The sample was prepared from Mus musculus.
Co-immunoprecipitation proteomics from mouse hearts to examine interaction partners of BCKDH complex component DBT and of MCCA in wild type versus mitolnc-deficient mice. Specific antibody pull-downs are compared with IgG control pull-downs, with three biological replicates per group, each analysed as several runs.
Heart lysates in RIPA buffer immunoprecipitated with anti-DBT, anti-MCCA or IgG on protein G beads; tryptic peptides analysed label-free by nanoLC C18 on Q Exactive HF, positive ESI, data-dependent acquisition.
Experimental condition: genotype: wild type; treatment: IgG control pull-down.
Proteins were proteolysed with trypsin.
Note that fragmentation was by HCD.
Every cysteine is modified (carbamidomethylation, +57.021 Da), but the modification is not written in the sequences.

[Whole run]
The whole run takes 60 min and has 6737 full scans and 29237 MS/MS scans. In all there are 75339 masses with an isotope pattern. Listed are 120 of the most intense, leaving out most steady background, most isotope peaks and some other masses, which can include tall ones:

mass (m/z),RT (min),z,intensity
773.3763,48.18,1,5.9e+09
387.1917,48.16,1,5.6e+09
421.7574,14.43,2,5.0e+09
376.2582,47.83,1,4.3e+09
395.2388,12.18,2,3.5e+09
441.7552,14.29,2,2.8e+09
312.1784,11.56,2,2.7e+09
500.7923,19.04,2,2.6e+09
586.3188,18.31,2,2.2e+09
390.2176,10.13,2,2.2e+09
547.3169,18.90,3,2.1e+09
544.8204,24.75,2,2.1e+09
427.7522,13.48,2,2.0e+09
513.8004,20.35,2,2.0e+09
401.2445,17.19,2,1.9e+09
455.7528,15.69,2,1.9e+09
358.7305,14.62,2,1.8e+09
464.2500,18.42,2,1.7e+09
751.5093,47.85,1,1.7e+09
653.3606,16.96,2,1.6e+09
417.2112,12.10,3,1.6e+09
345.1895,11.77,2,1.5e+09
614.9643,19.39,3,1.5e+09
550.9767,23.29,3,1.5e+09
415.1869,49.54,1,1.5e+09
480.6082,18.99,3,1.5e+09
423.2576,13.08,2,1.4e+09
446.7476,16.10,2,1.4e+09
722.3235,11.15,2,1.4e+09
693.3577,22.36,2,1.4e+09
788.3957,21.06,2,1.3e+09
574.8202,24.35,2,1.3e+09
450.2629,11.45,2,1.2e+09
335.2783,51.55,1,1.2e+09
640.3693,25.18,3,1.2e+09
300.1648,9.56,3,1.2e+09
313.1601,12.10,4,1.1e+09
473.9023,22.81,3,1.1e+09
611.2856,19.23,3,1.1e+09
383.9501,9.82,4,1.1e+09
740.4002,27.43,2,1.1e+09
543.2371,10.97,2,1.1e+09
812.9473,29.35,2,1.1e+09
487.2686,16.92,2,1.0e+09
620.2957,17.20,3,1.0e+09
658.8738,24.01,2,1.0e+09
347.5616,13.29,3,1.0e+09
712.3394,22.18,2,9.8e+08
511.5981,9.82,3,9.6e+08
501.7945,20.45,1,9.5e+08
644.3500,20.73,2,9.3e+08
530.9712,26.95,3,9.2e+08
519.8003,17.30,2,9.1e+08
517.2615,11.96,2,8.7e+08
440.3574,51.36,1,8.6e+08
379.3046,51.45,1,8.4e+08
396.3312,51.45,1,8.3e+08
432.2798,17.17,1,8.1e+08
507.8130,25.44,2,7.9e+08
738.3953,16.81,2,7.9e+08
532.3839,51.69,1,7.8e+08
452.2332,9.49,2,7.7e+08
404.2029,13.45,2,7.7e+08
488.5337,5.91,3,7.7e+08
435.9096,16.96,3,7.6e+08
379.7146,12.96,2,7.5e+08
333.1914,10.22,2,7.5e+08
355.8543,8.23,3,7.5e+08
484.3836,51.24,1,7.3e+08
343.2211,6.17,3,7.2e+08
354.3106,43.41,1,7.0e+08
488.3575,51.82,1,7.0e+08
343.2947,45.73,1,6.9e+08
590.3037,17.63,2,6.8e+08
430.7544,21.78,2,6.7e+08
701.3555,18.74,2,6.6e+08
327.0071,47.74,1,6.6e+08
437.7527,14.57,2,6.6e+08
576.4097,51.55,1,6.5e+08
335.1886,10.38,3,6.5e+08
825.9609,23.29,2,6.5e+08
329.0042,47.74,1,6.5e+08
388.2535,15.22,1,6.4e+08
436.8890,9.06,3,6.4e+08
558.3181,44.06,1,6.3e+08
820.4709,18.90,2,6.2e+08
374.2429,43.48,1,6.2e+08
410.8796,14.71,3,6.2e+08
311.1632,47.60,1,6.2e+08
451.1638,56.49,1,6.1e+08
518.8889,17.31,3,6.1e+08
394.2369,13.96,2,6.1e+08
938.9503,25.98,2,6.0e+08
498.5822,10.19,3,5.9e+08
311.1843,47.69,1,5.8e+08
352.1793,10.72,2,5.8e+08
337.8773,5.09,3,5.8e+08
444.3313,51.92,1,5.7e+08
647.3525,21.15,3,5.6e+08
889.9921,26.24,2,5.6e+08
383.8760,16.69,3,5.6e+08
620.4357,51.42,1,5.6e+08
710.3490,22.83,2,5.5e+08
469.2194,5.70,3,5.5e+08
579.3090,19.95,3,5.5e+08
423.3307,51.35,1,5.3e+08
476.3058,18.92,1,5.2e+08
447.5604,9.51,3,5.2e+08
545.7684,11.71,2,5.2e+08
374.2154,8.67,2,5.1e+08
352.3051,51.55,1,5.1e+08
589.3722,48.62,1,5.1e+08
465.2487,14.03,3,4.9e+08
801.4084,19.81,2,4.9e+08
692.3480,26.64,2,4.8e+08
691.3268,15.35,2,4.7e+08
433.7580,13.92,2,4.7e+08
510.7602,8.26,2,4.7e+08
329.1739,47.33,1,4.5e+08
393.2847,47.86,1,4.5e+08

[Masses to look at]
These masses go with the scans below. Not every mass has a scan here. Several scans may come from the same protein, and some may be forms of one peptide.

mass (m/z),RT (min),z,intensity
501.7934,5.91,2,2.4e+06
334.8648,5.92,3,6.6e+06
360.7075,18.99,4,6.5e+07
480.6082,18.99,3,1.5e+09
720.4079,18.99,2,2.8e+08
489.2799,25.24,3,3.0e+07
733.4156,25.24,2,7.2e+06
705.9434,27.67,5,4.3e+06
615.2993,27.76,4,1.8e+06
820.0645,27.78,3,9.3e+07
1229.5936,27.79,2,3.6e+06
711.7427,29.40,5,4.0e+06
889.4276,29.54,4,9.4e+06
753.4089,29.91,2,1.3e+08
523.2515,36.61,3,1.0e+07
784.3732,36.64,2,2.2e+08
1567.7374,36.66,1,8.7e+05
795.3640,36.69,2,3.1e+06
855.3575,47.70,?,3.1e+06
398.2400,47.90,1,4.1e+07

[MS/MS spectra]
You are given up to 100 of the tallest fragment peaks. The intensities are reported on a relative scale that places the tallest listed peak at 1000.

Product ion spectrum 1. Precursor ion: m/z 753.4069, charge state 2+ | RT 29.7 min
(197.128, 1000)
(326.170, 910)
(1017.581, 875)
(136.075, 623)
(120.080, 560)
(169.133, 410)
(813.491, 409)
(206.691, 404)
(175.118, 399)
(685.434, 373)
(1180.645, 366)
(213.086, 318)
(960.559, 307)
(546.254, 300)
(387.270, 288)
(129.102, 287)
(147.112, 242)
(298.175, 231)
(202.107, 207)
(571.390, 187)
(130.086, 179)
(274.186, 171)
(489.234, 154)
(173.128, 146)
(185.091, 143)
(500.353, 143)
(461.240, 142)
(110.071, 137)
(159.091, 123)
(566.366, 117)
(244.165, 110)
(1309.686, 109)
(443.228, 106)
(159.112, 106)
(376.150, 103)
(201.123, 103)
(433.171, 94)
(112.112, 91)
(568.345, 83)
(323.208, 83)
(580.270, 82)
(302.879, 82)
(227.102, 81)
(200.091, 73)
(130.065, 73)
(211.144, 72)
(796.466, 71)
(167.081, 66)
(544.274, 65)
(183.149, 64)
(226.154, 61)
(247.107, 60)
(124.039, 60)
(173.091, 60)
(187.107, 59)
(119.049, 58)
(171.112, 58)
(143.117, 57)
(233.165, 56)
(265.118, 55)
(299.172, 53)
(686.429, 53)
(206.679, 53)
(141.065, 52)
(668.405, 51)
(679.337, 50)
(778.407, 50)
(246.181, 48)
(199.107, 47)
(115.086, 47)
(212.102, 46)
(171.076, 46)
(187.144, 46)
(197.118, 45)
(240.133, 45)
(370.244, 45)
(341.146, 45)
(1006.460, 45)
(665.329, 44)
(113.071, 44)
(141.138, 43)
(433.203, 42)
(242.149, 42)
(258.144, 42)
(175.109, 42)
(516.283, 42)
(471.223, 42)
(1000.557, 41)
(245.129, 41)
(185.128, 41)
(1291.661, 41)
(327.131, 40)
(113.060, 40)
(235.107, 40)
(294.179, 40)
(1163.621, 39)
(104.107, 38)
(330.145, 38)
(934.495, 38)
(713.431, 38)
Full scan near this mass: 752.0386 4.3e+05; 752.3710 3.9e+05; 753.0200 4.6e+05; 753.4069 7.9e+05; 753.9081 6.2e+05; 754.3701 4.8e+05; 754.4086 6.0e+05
Putative IDs: {"[Delta:H(2)C(2)]-LGEYGFQNAILVR": "possible", "[Delta:H(2)C(2)]-LGEYGFQNALIVR": "possible"}
I/L variants: identical fragment masses.
Source protein: Albumin (ALB, P02769, Bos taurus), a common contaminant
Peak annotations for the leading candidate:
a(1)	112.112
immonium F	120.080
immonium Y	136.075
a(2)	169.133
y(1)	175.118
int. AI	185.128
b(2)	197.128
y(2)	274.186
a(3)	298.175
int. NAI	299.172
b(3)	326.170
y(3)-17	370.244
y(3)	387.270
a(4)	461.240
b(4)-18	471.223
b(4)	489.234
y(4)	500.353
b(5)	546.254
y(5)	571.390
y(6)-17	668.405
y(6)	685.434
y(7)-17	796.466
y(7)	813.491
y(8)	960.559
y(9)-17	1000.557
b(9)	1006.460
y(9)	1017.581
y(10)-17	1163.621
y(10)	1180.645
y(11)	1309.686

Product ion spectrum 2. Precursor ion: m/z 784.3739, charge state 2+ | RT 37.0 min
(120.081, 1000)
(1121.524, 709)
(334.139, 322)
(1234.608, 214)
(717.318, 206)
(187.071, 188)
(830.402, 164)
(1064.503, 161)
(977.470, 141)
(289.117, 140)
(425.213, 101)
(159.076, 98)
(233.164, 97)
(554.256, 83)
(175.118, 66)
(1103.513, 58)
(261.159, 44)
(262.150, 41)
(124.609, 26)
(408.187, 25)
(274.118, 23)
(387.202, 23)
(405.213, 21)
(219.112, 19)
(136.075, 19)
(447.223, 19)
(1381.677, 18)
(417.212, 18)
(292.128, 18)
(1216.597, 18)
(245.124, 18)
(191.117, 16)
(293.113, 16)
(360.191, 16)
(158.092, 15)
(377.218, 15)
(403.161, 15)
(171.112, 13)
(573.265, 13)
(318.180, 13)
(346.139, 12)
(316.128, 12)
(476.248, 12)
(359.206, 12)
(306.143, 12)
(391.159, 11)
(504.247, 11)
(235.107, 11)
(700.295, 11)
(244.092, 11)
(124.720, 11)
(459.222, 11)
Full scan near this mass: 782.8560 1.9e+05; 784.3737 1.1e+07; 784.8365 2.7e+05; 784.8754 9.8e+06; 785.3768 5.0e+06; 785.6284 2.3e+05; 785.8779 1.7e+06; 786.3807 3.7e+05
Putative IDs: {"DAFLGSFLYEYSR": "confident"}
Source protein: Albumin (ALB, P02769, Bos taurus), a common contaminant
Peak annotations:
immonium F	120.081
immonium Y	136.075
y(1)-17	158.092
a(2)	159.076
int. LG	171.112
y(1)	175.118
b(2)	187.071
int. AF-28	191.117
int. AF	219.112
int. FL-28	233.164
int. SF	235.107
y(2)-17	245.124
int. FL	261.159
y(2)	262.150
int. GSF-18	274.118
int. GSF	292.128
int. YE	293.113
a(3)	306.143
b(3)-18	316.128
int. FLG	318.180
b(3)	334.139
int. FLGS	405.213
y(3)-17	408.187
y(3)	425.213
b(4)	447.223
a(5)	476.248
b(5)	504.247
y(4)	554.256
b(6)-18	573.265
y(5)-17	700.295
y(5)	717.318
y(6)	830.402
y(7)	977.470
y(8)	1064.503
y(9)-18	1103.513
y(9)	1121.524
y(10)-18	1216.597
y(10)	1234.608
y(11)	1381.677

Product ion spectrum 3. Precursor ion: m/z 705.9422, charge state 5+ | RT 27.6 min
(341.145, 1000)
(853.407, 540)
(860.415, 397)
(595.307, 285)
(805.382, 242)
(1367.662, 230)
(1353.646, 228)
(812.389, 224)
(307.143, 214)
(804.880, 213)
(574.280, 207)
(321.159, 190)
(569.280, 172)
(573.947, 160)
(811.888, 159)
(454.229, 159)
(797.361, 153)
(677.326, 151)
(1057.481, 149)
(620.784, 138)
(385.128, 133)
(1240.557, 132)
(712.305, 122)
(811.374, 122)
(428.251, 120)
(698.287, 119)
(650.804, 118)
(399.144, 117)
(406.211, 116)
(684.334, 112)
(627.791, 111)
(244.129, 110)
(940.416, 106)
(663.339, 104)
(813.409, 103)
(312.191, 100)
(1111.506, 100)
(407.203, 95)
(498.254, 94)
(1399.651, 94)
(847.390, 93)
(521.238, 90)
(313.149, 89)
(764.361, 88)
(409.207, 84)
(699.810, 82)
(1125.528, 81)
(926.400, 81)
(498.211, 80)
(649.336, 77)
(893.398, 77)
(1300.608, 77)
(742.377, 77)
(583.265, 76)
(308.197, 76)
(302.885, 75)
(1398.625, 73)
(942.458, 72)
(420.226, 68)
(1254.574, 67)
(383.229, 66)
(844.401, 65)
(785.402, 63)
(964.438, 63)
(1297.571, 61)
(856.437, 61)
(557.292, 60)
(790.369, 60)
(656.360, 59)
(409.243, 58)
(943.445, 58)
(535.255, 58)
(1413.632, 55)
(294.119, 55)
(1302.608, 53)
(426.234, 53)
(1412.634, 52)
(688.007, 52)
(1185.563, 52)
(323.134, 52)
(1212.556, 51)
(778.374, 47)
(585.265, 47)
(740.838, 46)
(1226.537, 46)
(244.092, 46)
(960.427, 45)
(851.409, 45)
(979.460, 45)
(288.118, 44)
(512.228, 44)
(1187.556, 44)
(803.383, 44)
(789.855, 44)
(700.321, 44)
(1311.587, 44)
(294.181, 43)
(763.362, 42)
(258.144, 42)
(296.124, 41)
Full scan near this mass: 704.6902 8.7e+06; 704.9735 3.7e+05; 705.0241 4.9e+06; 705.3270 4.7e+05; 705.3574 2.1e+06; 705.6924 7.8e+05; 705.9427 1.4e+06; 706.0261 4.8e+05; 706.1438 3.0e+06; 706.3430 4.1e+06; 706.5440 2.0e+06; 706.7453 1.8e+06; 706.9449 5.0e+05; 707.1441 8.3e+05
Putative IDs: unknown

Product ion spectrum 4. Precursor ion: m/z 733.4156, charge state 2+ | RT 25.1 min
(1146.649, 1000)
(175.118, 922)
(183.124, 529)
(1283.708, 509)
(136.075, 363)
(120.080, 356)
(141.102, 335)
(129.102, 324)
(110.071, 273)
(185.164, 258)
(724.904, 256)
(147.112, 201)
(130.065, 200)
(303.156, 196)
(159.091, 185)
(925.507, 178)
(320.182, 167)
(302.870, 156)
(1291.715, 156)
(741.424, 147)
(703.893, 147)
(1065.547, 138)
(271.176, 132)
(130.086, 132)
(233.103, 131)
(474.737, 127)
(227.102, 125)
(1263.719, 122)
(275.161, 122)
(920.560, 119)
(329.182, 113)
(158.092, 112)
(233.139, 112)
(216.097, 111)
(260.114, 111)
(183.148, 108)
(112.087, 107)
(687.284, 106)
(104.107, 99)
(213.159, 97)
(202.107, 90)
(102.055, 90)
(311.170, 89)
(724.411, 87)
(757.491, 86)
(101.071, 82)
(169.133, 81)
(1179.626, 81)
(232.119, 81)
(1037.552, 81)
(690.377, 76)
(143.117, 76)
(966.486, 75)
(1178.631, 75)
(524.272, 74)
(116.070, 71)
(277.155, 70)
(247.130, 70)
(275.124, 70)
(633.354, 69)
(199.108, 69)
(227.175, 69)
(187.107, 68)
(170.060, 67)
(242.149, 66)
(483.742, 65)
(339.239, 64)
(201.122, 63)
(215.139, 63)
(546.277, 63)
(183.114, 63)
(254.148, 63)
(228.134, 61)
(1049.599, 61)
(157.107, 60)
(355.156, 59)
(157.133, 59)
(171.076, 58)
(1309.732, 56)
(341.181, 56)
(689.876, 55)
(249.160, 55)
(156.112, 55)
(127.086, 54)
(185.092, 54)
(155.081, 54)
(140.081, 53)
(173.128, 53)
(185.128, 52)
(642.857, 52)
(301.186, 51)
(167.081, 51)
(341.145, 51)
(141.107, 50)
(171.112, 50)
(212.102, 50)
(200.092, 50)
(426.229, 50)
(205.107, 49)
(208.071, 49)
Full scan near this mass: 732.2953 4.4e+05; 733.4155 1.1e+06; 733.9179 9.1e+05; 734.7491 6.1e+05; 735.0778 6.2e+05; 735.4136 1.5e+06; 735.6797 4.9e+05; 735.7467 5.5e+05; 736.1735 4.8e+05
Putative IDs: {"[Delta:H(2)C(2)]-RHPEYAVSVLLR": "probable"}
Source protein: Albumin (ALB, P02769, Bos taurus), a common contaminant
Peak annotations:
immonium E	102.055
immonium H	110.071
immonium R-17	112.087
immonium Y	136.075
int. AV-28	143.117
y(1)-18	157.107
y(1)-17	158.092
int. AV	171.112
y(1)	175.118
b(1)	183.124
int. VL-28	185.164
int. VS	187.107
int. PE-28	199.108
int. VL	213.159
int. PE	227.102
int. LL	227.175
y(2)-17	271.176
b(2)-17	303.156
b(2)	320.182
b(8)-18^2	474.737
b(8)^2	483.742
b(9)-18^2	524.272
b(4)	546.277
y(11)-18^2	633.354
precursor-18^2	724.411
precursor-17^2	724.904
y(7)	757.491
y(8)	920.560
b(8)	966.486
a(9)	1037.552
y(9)	1049.599
b(9)	1065.547
y(10)	1146.649
b(10)	1178.631
b(10)+i	1179.626
a(11)	1263.719
y(11)	1283.708
b(11)	1291.715

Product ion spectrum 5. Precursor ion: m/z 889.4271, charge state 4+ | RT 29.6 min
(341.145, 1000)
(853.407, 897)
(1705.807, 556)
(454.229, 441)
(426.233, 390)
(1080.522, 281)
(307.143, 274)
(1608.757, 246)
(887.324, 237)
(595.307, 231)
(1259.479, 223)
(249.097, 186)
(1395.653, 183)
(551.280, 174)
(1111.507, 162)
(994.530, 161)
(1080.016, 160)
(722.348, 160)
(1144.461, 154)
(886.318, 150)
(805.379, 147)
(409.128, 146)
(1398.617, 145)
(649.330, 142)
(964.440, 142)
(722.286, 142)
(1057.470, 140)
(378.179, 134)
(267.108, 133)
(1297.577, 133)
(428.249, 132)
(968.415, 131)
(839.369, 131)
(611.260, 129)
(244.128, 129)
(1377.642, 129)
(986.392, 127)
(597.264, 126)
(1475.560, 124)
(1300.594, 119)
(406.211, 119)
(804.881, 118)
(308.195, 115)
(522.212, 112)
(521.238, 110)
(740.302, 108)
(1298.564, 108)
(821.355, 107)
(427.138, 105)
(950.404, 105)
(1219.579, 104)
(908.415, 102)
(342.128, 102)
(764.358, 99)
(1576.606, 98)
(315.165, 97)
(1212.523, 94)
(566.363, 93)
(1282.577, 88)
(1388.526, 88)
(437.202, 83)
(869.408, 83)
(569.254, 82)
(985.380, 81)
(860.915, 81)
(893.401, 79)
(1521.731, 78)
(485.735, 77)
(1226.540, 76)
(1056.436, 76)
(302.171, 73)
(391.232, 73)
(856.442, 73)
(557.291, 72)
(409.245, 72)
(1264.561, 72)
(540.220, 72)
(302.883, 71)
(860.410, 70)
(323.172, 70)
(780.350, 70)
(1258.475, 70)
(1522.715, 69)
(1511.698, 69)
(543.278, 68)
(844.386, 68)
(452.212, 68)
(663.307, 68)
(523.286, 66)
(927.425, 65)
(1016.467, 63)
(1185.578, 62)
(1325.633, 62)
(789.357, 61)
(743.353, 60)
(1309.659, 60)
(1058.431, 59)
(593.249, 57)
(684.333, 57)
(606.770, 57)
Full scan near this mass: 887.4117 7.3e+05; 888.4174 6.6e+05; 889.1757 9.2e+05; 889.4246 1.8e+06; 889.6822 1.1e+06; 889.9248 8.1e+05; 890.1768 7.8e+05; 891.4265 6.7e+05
Putative IDs: {"SHCIAEVEK[Carbamyl]DAIPENLPPLTADFAEDKDVCK": "probable"}
Source protein: Albumin (ALB, P02769, Bos taurus), a common contaminant
Peak annotations:
y(2)	307.143
int. LPP	308.195
int. PEN	341.145
y(3)	406.211
int. PPLT	409.245
int. IPEN	454.229
y(4)	521.238
int. PENLP	551.280
b(5)	569.254
int. PPLTAD	595.307
b(10)^2	606.770
y(5)	649.330
y(6)	764.358
y(14)^2	804.881
y(14)^2+i	805.379
y(15)^2	853.407
y(7)	893.401
y(8)	964.440
y(19)^2	1080.016
y(19)^2+i	1080.522
y(9)	1111.507
b(10)	1212.523
y(10)	1226.540
y(11)	1297.577
y(12)	1398.617
y(13)	1511.698
y(14)	1608.757
y(15)	1705.807

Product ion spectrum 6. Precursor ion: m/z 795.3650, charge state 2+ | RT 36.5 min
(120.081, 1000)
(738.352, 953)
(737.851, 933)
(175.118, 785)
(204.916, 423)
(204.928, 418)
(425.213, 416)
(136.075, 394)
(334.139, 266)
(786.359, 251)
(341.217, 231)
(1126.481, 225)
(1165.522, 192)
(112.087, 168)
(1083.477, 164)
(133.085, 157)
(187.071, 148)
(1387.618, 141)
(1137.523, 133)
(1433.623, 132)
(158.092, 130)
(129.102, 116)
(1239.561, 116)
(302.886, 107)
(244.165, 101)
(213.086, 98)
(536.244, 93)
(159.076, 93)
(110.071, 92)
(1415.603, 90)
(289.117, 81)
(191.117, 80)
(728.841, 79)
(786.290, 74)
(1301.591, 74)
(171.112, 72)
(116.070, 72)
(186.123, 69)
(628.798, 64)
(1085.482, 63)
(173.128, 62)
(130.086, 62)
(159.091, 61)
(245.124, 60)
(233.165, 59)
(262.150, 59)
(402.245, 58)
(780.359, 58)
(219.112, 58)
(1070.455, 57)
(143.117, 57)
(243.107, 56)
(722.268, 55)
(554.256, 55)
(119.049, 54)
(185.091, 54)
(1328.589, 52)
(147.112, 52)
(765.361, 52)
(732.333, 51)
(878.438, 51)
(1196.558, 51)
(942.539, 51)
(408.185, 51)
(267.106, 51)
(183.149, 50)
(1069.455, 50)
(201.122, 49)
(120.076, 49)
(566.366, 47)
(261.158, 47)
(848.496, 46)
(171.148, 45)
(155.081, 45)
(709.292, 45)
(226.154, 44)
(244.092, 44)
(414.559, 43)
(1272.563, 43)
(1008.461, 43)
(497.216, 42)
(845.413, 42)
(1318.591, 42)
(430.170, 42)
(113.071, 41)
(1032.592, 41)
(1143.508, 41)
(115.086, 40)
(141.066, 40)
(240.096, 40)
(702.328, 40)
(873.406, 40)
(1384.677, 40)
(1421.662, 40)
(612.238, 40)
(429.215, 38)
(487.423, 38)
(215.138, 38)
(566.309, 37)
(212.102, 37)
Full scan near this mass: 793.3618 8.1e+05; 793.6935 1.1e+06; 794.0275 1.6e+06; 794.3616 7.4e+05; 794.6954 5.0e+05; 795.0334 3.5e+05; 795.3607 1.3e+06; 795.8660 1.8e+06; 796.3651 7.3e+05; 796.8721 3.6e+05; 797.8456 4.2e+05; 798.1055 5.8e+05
Putative IDs: unknown

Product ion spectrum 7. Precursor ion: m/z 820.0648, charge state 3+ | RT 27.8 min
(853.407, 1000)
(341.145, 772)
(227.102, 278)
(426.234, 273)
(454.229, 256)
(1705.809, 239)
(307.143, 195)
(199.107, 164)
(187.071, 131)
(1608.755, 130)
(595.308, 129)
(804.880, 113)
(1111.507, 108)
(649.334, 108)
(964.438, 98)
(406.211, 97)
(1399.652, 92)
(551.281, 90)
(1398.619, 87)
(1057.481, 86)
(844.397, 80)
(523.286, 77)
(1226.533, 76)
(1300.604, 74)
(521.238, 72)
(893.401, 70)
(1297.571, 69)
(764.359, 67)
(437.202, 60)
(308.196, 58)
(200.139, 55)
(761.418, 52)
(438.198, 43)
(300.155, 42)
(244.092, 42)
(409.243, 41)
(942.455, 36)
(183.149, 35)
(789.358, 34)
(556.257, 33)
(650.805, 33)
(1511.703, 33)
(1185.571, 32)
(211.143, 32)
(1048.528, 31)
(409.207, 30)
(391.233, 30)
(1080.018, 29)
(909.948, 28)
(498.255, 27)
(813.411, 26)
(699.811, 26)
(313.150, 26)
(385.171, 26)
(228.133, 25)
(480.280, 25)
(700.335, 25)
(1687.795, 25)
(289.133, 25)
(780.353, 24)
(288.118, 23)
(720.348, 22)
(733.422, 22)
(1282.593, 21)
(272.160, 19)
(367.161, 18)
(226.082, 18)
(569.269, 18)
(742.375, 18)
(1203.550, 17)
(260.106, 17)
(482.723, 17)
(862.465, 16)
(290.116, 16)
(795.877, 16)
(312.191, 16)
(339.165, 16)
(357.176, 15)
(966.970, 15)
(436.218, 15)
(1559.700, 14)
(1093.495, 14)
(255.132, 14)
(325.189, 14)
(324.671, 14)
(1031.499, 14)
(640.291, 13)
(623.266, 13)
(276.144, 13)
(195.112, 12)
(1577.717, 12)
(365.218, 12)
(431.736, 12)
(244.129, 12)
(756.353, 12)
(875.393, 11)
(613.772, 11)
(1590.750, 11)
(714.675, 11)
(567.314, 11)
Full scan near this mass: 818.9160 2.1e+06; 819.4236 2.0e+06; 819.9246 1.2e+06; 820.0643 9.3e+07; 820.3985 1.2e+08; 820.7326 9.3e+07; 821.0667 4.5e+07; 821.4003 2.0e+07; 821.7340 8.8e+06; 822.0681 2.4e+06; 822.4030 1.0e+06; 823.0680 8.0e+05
Compared with scan 5, this peptide measures about 1096.51 Da lighter. Shared peaks include scan 5's y(11), y(12), y(13), y(14), y(14)^2, y(15), y(15)^2 and y(19)^2.
Putative IDs: {"DAIPENLPPLTADFAEDKDVCK": "confident"}
Source protein: Albumin (ALB, P02769, Bos taurus), a common contaminant
Peak annotations:
int. IP-28	183.149
b(2)	187.071
int. PP	195.112
int. PE-28	199.107
int. NL-28	200.139
int. IP	211.143
int. EN-18	226.082
int. PE	227.102
int. NL	228.133
int. EN	244.092
int. DK	244.129
int. VC	260.106
a(3)	272.160
int. TAD	288.118
y(2)-18	289.133
y(2)-17	290.116
b(3)	300.155
y(2)	307.143
int. LPP	308.196
int. PLT	312.191
int. NLP	325.189
int. ENL-18	339.165
int. PEN	341.145
int. ENL	357.176
y(3)	406.211
int. PPLT	409.243
y(7)-18^2	438.198
int. IPEN	454.229
int. PPLTA	480.280
y(8)^2	482.723
int. PLTAD	498.255
y(4)	521.238
int. PENLP	551.281
y(9)^2	556.257
int. PPLTAD	595.308
y(10)^2	613.772
b(6)-17	623.266
b(6)	640.291
y(5)	649.334
y(12)^2	699.811
y(19)^3	720.348
y(13)^2	756.353
y(6)	764.359
y(14)-18^2	795.877
y(14)^2	804.880
y(15)-18^2	844.397
y(15)^2	853.407
y(7)-18	875.393
y(7)	893.401
y(16)^2	909.948
y(8)	964.438
y(17)^2	966.970
y(18)^2	1031.499
y(19)^2	1080.018
y(9)-18	1093.495
y(9)	1111.507
y(10)	1226.533
y(11)	1297.571
y(12)	1398.619
y(13)	1511.703
y(14)-18	1590.750
y(14)	1608.755
y(15)-18	1687.795
y(15)	1705.809

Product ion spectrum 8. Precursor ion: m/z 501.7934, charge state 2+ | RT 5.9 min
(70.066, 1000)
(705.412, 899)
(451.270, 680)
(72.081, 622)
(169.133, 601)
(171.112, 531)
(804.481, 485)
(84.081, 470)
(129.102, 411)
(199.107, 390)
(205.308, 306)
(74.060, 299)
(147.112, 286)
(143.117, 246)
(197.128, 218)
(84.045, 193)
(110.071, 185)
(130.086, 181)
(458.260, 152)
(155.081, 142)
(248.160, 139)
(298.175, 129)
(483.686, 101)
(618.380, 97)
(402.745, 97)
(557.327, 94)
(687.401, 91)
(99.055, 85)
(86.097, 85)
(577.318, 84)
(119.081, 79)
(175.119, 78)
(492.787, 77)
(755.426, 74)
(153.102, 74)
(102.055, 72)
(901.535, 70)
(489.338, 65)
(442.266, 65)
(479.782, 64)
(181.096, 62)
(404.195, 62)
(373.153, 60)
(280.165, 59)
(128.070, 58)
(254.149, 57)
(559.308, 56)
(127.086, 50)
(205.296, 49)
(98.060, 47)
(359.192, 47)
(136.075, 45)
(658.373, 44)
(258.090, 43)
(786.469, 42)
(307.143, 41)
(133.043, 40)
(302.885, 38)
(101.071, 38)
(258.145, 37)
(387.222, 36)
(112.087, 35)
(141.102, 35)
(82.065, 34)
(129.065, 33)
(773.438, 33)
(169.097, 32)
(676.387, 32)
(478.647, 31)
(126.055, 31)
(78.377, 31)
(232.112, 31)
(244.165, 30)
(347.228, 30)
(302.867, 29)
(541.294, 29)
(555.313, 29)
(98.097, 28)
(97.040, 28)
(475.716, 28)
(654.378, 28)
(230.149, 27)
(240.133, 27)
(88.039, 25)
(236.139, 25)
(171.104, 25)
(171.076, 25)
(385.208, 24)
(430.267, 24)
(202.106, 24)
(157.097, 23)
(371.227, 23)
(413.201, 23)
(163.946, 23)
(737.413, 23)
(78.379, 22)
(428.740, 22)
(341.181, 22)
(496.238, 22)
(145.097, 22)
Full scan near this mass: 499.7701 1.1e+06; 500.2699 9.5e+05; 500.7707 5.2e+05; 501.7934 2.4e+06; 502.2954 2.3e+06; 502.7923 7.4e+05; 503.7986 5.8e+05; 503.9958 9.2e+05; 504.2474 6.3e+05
Putative IDs: {"TPVSEK[Methyl]VTK": "probable"}
Source protein: Albumin (ALB, P02769, Bos taurus), a common contaminant
Peak annotations:
immonium P	70.066
immonium V	72.081
a(1)	74.060
immonium E-18	84.045
immonium K-17	84.081
immonium E	102.055
y(1)-18	129.102
y(1)-17	130.086
y(1)	147.112
int. PV-28	169.133
a(2)	171.112
b(2)-18	181.096
int. PV	197.128
b(2)	199.107
y(2)-18	230.149
y(2)	248.160
b(3)-18	280.165
b(3)	298.175
int. SEK[Methyl]-18	341.181
y(3)	347.228
int. SEK[Methyl]	359.192
int. EK[Methyl]V	371.227
b(4)	385.208
y(7)^2	402.745
int. PVSE	413.201
b(8)^2	428.740
y(8)-18^2	442.266
y(8)^2	451.270
int. VSEK[Methyl]	458.260
y(4)	489.338
precursor-18^2	492.787
b(5)-18	496.238
int. PVSEK[Methyl]	555.313
y(5)	618.380
int. PVSEK[Methyl]V	654.378
y(6)-18	687.401
y(6)	705.412
b(7)-18	737.413
b(7)	755.426
y(7)-18	786.469
y(7)	804.481
y(8)	901.535

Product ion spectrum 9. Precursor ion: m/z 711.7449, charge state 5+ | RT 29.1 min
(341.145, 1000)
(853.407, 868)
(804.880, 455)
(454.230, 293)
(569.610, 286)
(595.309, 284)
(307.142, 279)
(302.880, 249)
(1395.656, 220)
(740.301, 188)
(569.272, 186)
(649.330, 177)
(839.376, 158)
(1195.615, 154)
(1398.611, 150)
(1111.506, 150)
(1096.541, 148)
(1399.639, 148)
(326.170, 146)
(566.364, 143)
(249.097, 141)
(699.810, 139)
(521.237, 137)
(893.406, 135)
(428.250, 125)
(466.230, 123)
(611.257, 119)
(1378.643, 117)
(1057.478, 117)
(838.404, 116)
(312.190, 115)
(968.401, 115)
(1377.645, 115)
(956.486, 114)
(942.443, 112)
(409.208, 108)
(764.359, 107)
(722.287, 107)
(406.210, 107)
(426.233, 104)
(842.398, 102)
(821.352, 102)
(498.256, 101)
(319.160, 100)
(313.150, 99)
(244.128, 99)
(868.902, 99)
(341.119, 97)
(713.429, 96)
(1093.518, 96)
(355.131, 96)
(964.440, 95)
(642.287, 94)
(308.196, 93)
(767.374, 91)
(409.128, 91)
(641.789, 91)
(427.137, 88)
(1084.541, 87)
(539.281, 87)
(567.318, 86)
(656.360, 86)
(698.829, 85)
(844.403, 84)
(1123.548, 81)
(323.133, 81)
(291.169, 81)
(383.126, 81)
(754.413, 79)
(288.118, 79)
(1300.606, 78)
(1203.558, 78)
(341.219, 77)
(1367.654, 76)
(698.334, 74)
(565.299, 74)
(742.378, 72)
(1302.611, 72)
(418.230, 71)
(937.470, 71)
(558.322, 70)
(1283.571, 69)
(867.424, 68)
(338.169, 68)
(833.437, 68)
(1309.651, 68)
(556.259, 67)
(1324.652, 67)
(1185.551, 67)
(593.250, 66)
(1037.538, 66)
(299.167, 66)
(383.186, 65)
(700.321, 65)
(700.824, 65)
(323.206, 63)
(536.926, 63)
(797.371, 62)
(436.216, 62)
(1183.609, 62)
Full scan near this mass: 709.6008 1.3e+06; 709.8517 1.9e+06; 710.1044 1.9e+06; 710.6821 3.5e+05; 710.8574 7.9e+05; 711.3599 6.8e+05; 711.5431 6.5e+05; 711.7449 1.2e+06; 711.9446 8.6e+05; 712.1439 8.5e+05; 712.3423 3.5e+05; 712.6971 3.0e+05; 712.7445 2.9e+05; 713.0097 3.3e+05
Same neutral mass as scan 5, in a different charge state. Shared peaks include scan 5's y(5), y(6), y(7), y(8), y(9), y(12), y(14)^2 and y(15)^2.
Putative IDs: {"SHCIAEVEK[Carbamyl]DAIPENLPPLTADFAEDKDVCK": "likely"}
Source protein: Albumin (ALB, P02769, Bos taurus), a common contaminant, if the peptide is right
Peak annotations:
int. TAD	288.118
y(2)	307.142
int. LPP	308.196
int. PLT	312.190
int. PEN-18	323.133
int. PEN	341.145
y(3)	406.210
int. IPEN	454.230
int. PLTAD	498.256
y(4)	521.237
y(14)^3	536.926
y(9)^2	556.259
y(15)^3	569.272
y(15)^3+i	569.610
int. PPLTAD	595.309
b(11)^2	642.287
y(5)	649.330
b(12)^2	698.829
y(12)^2	699.810
y(6)	764.359
b(7)	797.371
y(14)^2	804.880
y(15)-18^2	844.403
y(15)^2	853.407
b(15)^2	868.902
y(7)	893.406
y(8)	964.440
y(9)	1111.506
b(11)	1283.571
b(12)-18	1378.643
y(12)	1398.611

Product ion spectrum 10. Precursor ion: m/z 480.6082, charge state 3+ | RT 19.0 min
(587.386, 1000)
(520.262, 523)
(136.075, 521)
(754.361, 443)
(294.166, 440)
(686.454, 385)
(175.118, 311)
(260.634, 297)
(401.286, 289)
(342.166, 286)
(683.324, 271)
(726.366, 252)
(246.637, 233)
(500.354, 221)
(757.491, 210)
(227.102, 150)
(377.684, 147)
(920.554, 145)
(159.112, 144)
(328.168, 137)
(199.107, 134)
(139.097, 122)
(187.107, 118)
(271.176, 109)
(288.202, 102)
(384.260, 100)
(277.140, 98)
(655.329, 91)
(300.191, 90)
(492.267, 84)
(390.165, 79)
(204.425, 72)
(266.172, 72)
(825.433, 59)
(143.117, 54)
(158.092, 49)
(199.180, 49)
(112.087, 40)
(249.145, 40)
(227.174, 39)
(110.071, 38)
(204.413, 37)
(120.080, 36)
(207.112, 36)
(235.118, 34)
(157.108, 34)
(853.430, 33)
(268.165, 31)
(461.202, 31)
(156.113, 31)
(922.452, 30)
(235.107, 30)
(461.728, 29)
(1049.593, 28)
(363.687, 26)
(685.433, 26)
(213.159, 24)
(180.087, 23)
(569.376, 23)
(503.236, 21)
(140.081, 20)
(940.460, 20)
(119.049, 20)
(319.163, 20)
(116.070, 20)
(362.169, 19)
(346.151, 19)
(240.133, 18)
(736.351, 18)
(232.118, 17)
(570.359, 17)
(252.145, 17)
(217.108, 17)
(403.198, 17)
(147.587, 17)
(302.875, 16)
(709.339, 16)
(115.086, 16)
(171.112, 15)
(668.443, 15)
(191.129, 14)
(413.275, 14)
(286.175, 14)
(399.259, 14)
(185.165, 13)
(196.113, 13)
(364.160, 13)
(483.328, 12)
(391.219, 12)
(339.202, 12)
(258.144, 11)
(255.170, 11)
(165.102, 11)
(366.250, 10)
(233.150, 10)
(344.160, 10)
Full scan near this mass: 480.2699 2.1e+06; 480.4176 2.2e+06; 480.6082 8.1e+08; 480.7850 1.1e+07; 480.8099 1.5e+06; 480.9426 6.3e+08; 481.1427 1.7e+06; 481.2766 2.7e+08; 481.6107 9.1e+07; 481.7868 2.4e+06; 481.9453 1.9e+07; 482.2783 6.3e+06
Against scan 4, the neutral mass is about 26.01 Da lighter. Shared peaks include scan 4's y(1), y(7), y(8) and y(9). Moved by the same mass: scan 4's b(2) to 294.166, b(4) to 520.262, b(8) to 940.460.
Putative IDs: {"RHPEYAVSVLLR": "confident"}
Source protein: Albumin (ALB, P02769, Bos taurus), a common contaminant
Peak annotations:
immonium H	110.071
immonium R-17	112.087
immonium Y	136.075
int. AV-28	143.117
b(2)^2	147.587
y(1)-18	157.108
y(1)-17	158.092
int. AV	171.112
y(1)	175.118
int. VL-28	185.165
b(3)-18^2	187.107
b(3)^2	196.113
int. PE-28	199.107
int. LL-28	199.180
int. YA-28	207.112
int. VL	213.159
int. PE	227.102
int. LL	227.174
int. YA	235.107
int. HP	235.118
int. AVS-18	240.133
int. AVS	258.144
b(4)^2	260.634
a(2)	266.172
int. VSV-18	268.165
y(2)-17	271.176
b(2)-17	277.140
int. VSV	286.175
y(2)	288.202
b(2)	294.166
int. SVL	300.191
b(5)^2	342.166
int. HPE-18	346.151
int. HPE	364.160
b(6)^2	377.684
y(3)-17	384.260
int. PEY	390.165
b(3)	391.219
int. VSVL	399.259
y(3)	401.286
int. SVLL	413.275
int. PEYA	461.202
b(8)-18^2	461.728
y(4)-17	483.328
a(4)	492.267
y(4)	500.354
b(4)-17	503.236
b(4)	520.262
y(5)-18	569.376
y(5)-17	570.359
y(5)	587.386
a(5)	655.329
y(6)-18	668.443
b(5)	683.324
y(6)	686.454
a(6)	726.366
b(6)-18	736.351
b(6)	754.361
y(7)	757.491
a(7)	825.433
b(7)	853.430
y(8)	920.554
b(8)-18	922.452
b(8)	940.460
y(9)	1049.593

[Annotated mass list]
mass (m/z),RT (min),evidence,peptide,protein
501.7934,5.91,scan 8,TPVSEK[Methyl]VTK,"ALB of Bos taurus, a contaminant"
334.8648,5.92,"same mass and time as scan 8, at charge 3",TPVSEK[Methyl]VTK,"ALB of Bos taurus, a contaminant"
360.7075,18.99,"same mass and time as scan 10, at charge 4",RHPEYAVSVLLR,"ALB of Bos taurus, a contaminant"
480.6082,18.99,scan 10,RHPEYAVSVLLR,"ALB of Bos taurus, a contaminant"
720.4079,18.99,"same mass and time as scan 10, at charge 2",RHPEYAVSVLLR,"ALB of Bos taurus, a contaminant"
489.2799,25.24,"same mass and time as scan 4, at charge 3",[Delta:H(2)C(2)]-RHPEYAVSVLLR,"ALB of Bos taurus, a contaminant"
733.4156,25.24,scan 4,[Delta:H(2)C(2)]-RHPEYAVSVLLR,"ALB of Bos taurus, a contaminant"
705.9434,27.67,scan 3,not assigned,-
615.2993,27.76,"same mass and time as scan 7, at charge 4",DAIPENLPPLTADFAEDKDVCK,"ALB of Bos taurus, a contaminant"
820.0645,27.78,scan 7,DAIPENLPPLTADFAEDKDVCK,"ALB of Bos taurus, a contaminant"
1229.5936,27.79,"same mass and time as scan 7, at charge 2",DAIPENLPPLTADFAEDKDVCK,"ALB of Bos taurus, a contaminant"
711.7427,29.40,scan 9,SHCIAEVEK[Carbamyl]DAIPENLPPLTADFAEDKDVCK (uncertain),"ALB of Bos taurus, a contaminant, if the peptide is right"
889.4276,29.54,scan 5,SHCIAEVEK[Carbamyl]DAIPENLPPLTADFAEDKDVCK,"ALB of Bos taurus, a contaminant"
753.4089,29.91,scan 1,[Delta:H(2)C(2)]-LGEYGFQNAILVR (I or L uncertain),"ALB of Bos taurus, a contaminant"
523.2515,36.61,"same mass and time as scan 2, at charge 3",DAFLGSFLYEYSR,"ALB of Bos taurus, a contaminant"
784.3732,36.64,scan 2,DAFLGSFLYEYSR,"ALB of Bos taurus, a contaminant"
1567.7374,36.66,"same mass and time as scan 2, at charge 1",DAFLGSFLYEYSR,"ALB of Bos taurus, a contaminant"
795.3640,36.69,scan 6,not assigned,-
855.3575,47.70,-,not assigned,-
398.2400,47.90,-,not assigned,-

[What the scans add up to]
- Scans 1, 2, 4, 5, 7, 8 and 10: 6 peptides of Albumin (ALB, P02769, Bos taurus), a common contaminant. These scans cover residues 310-340, 347-371, 421-433 and 490-498 of its 607 residues. Scan 9 may belong here too.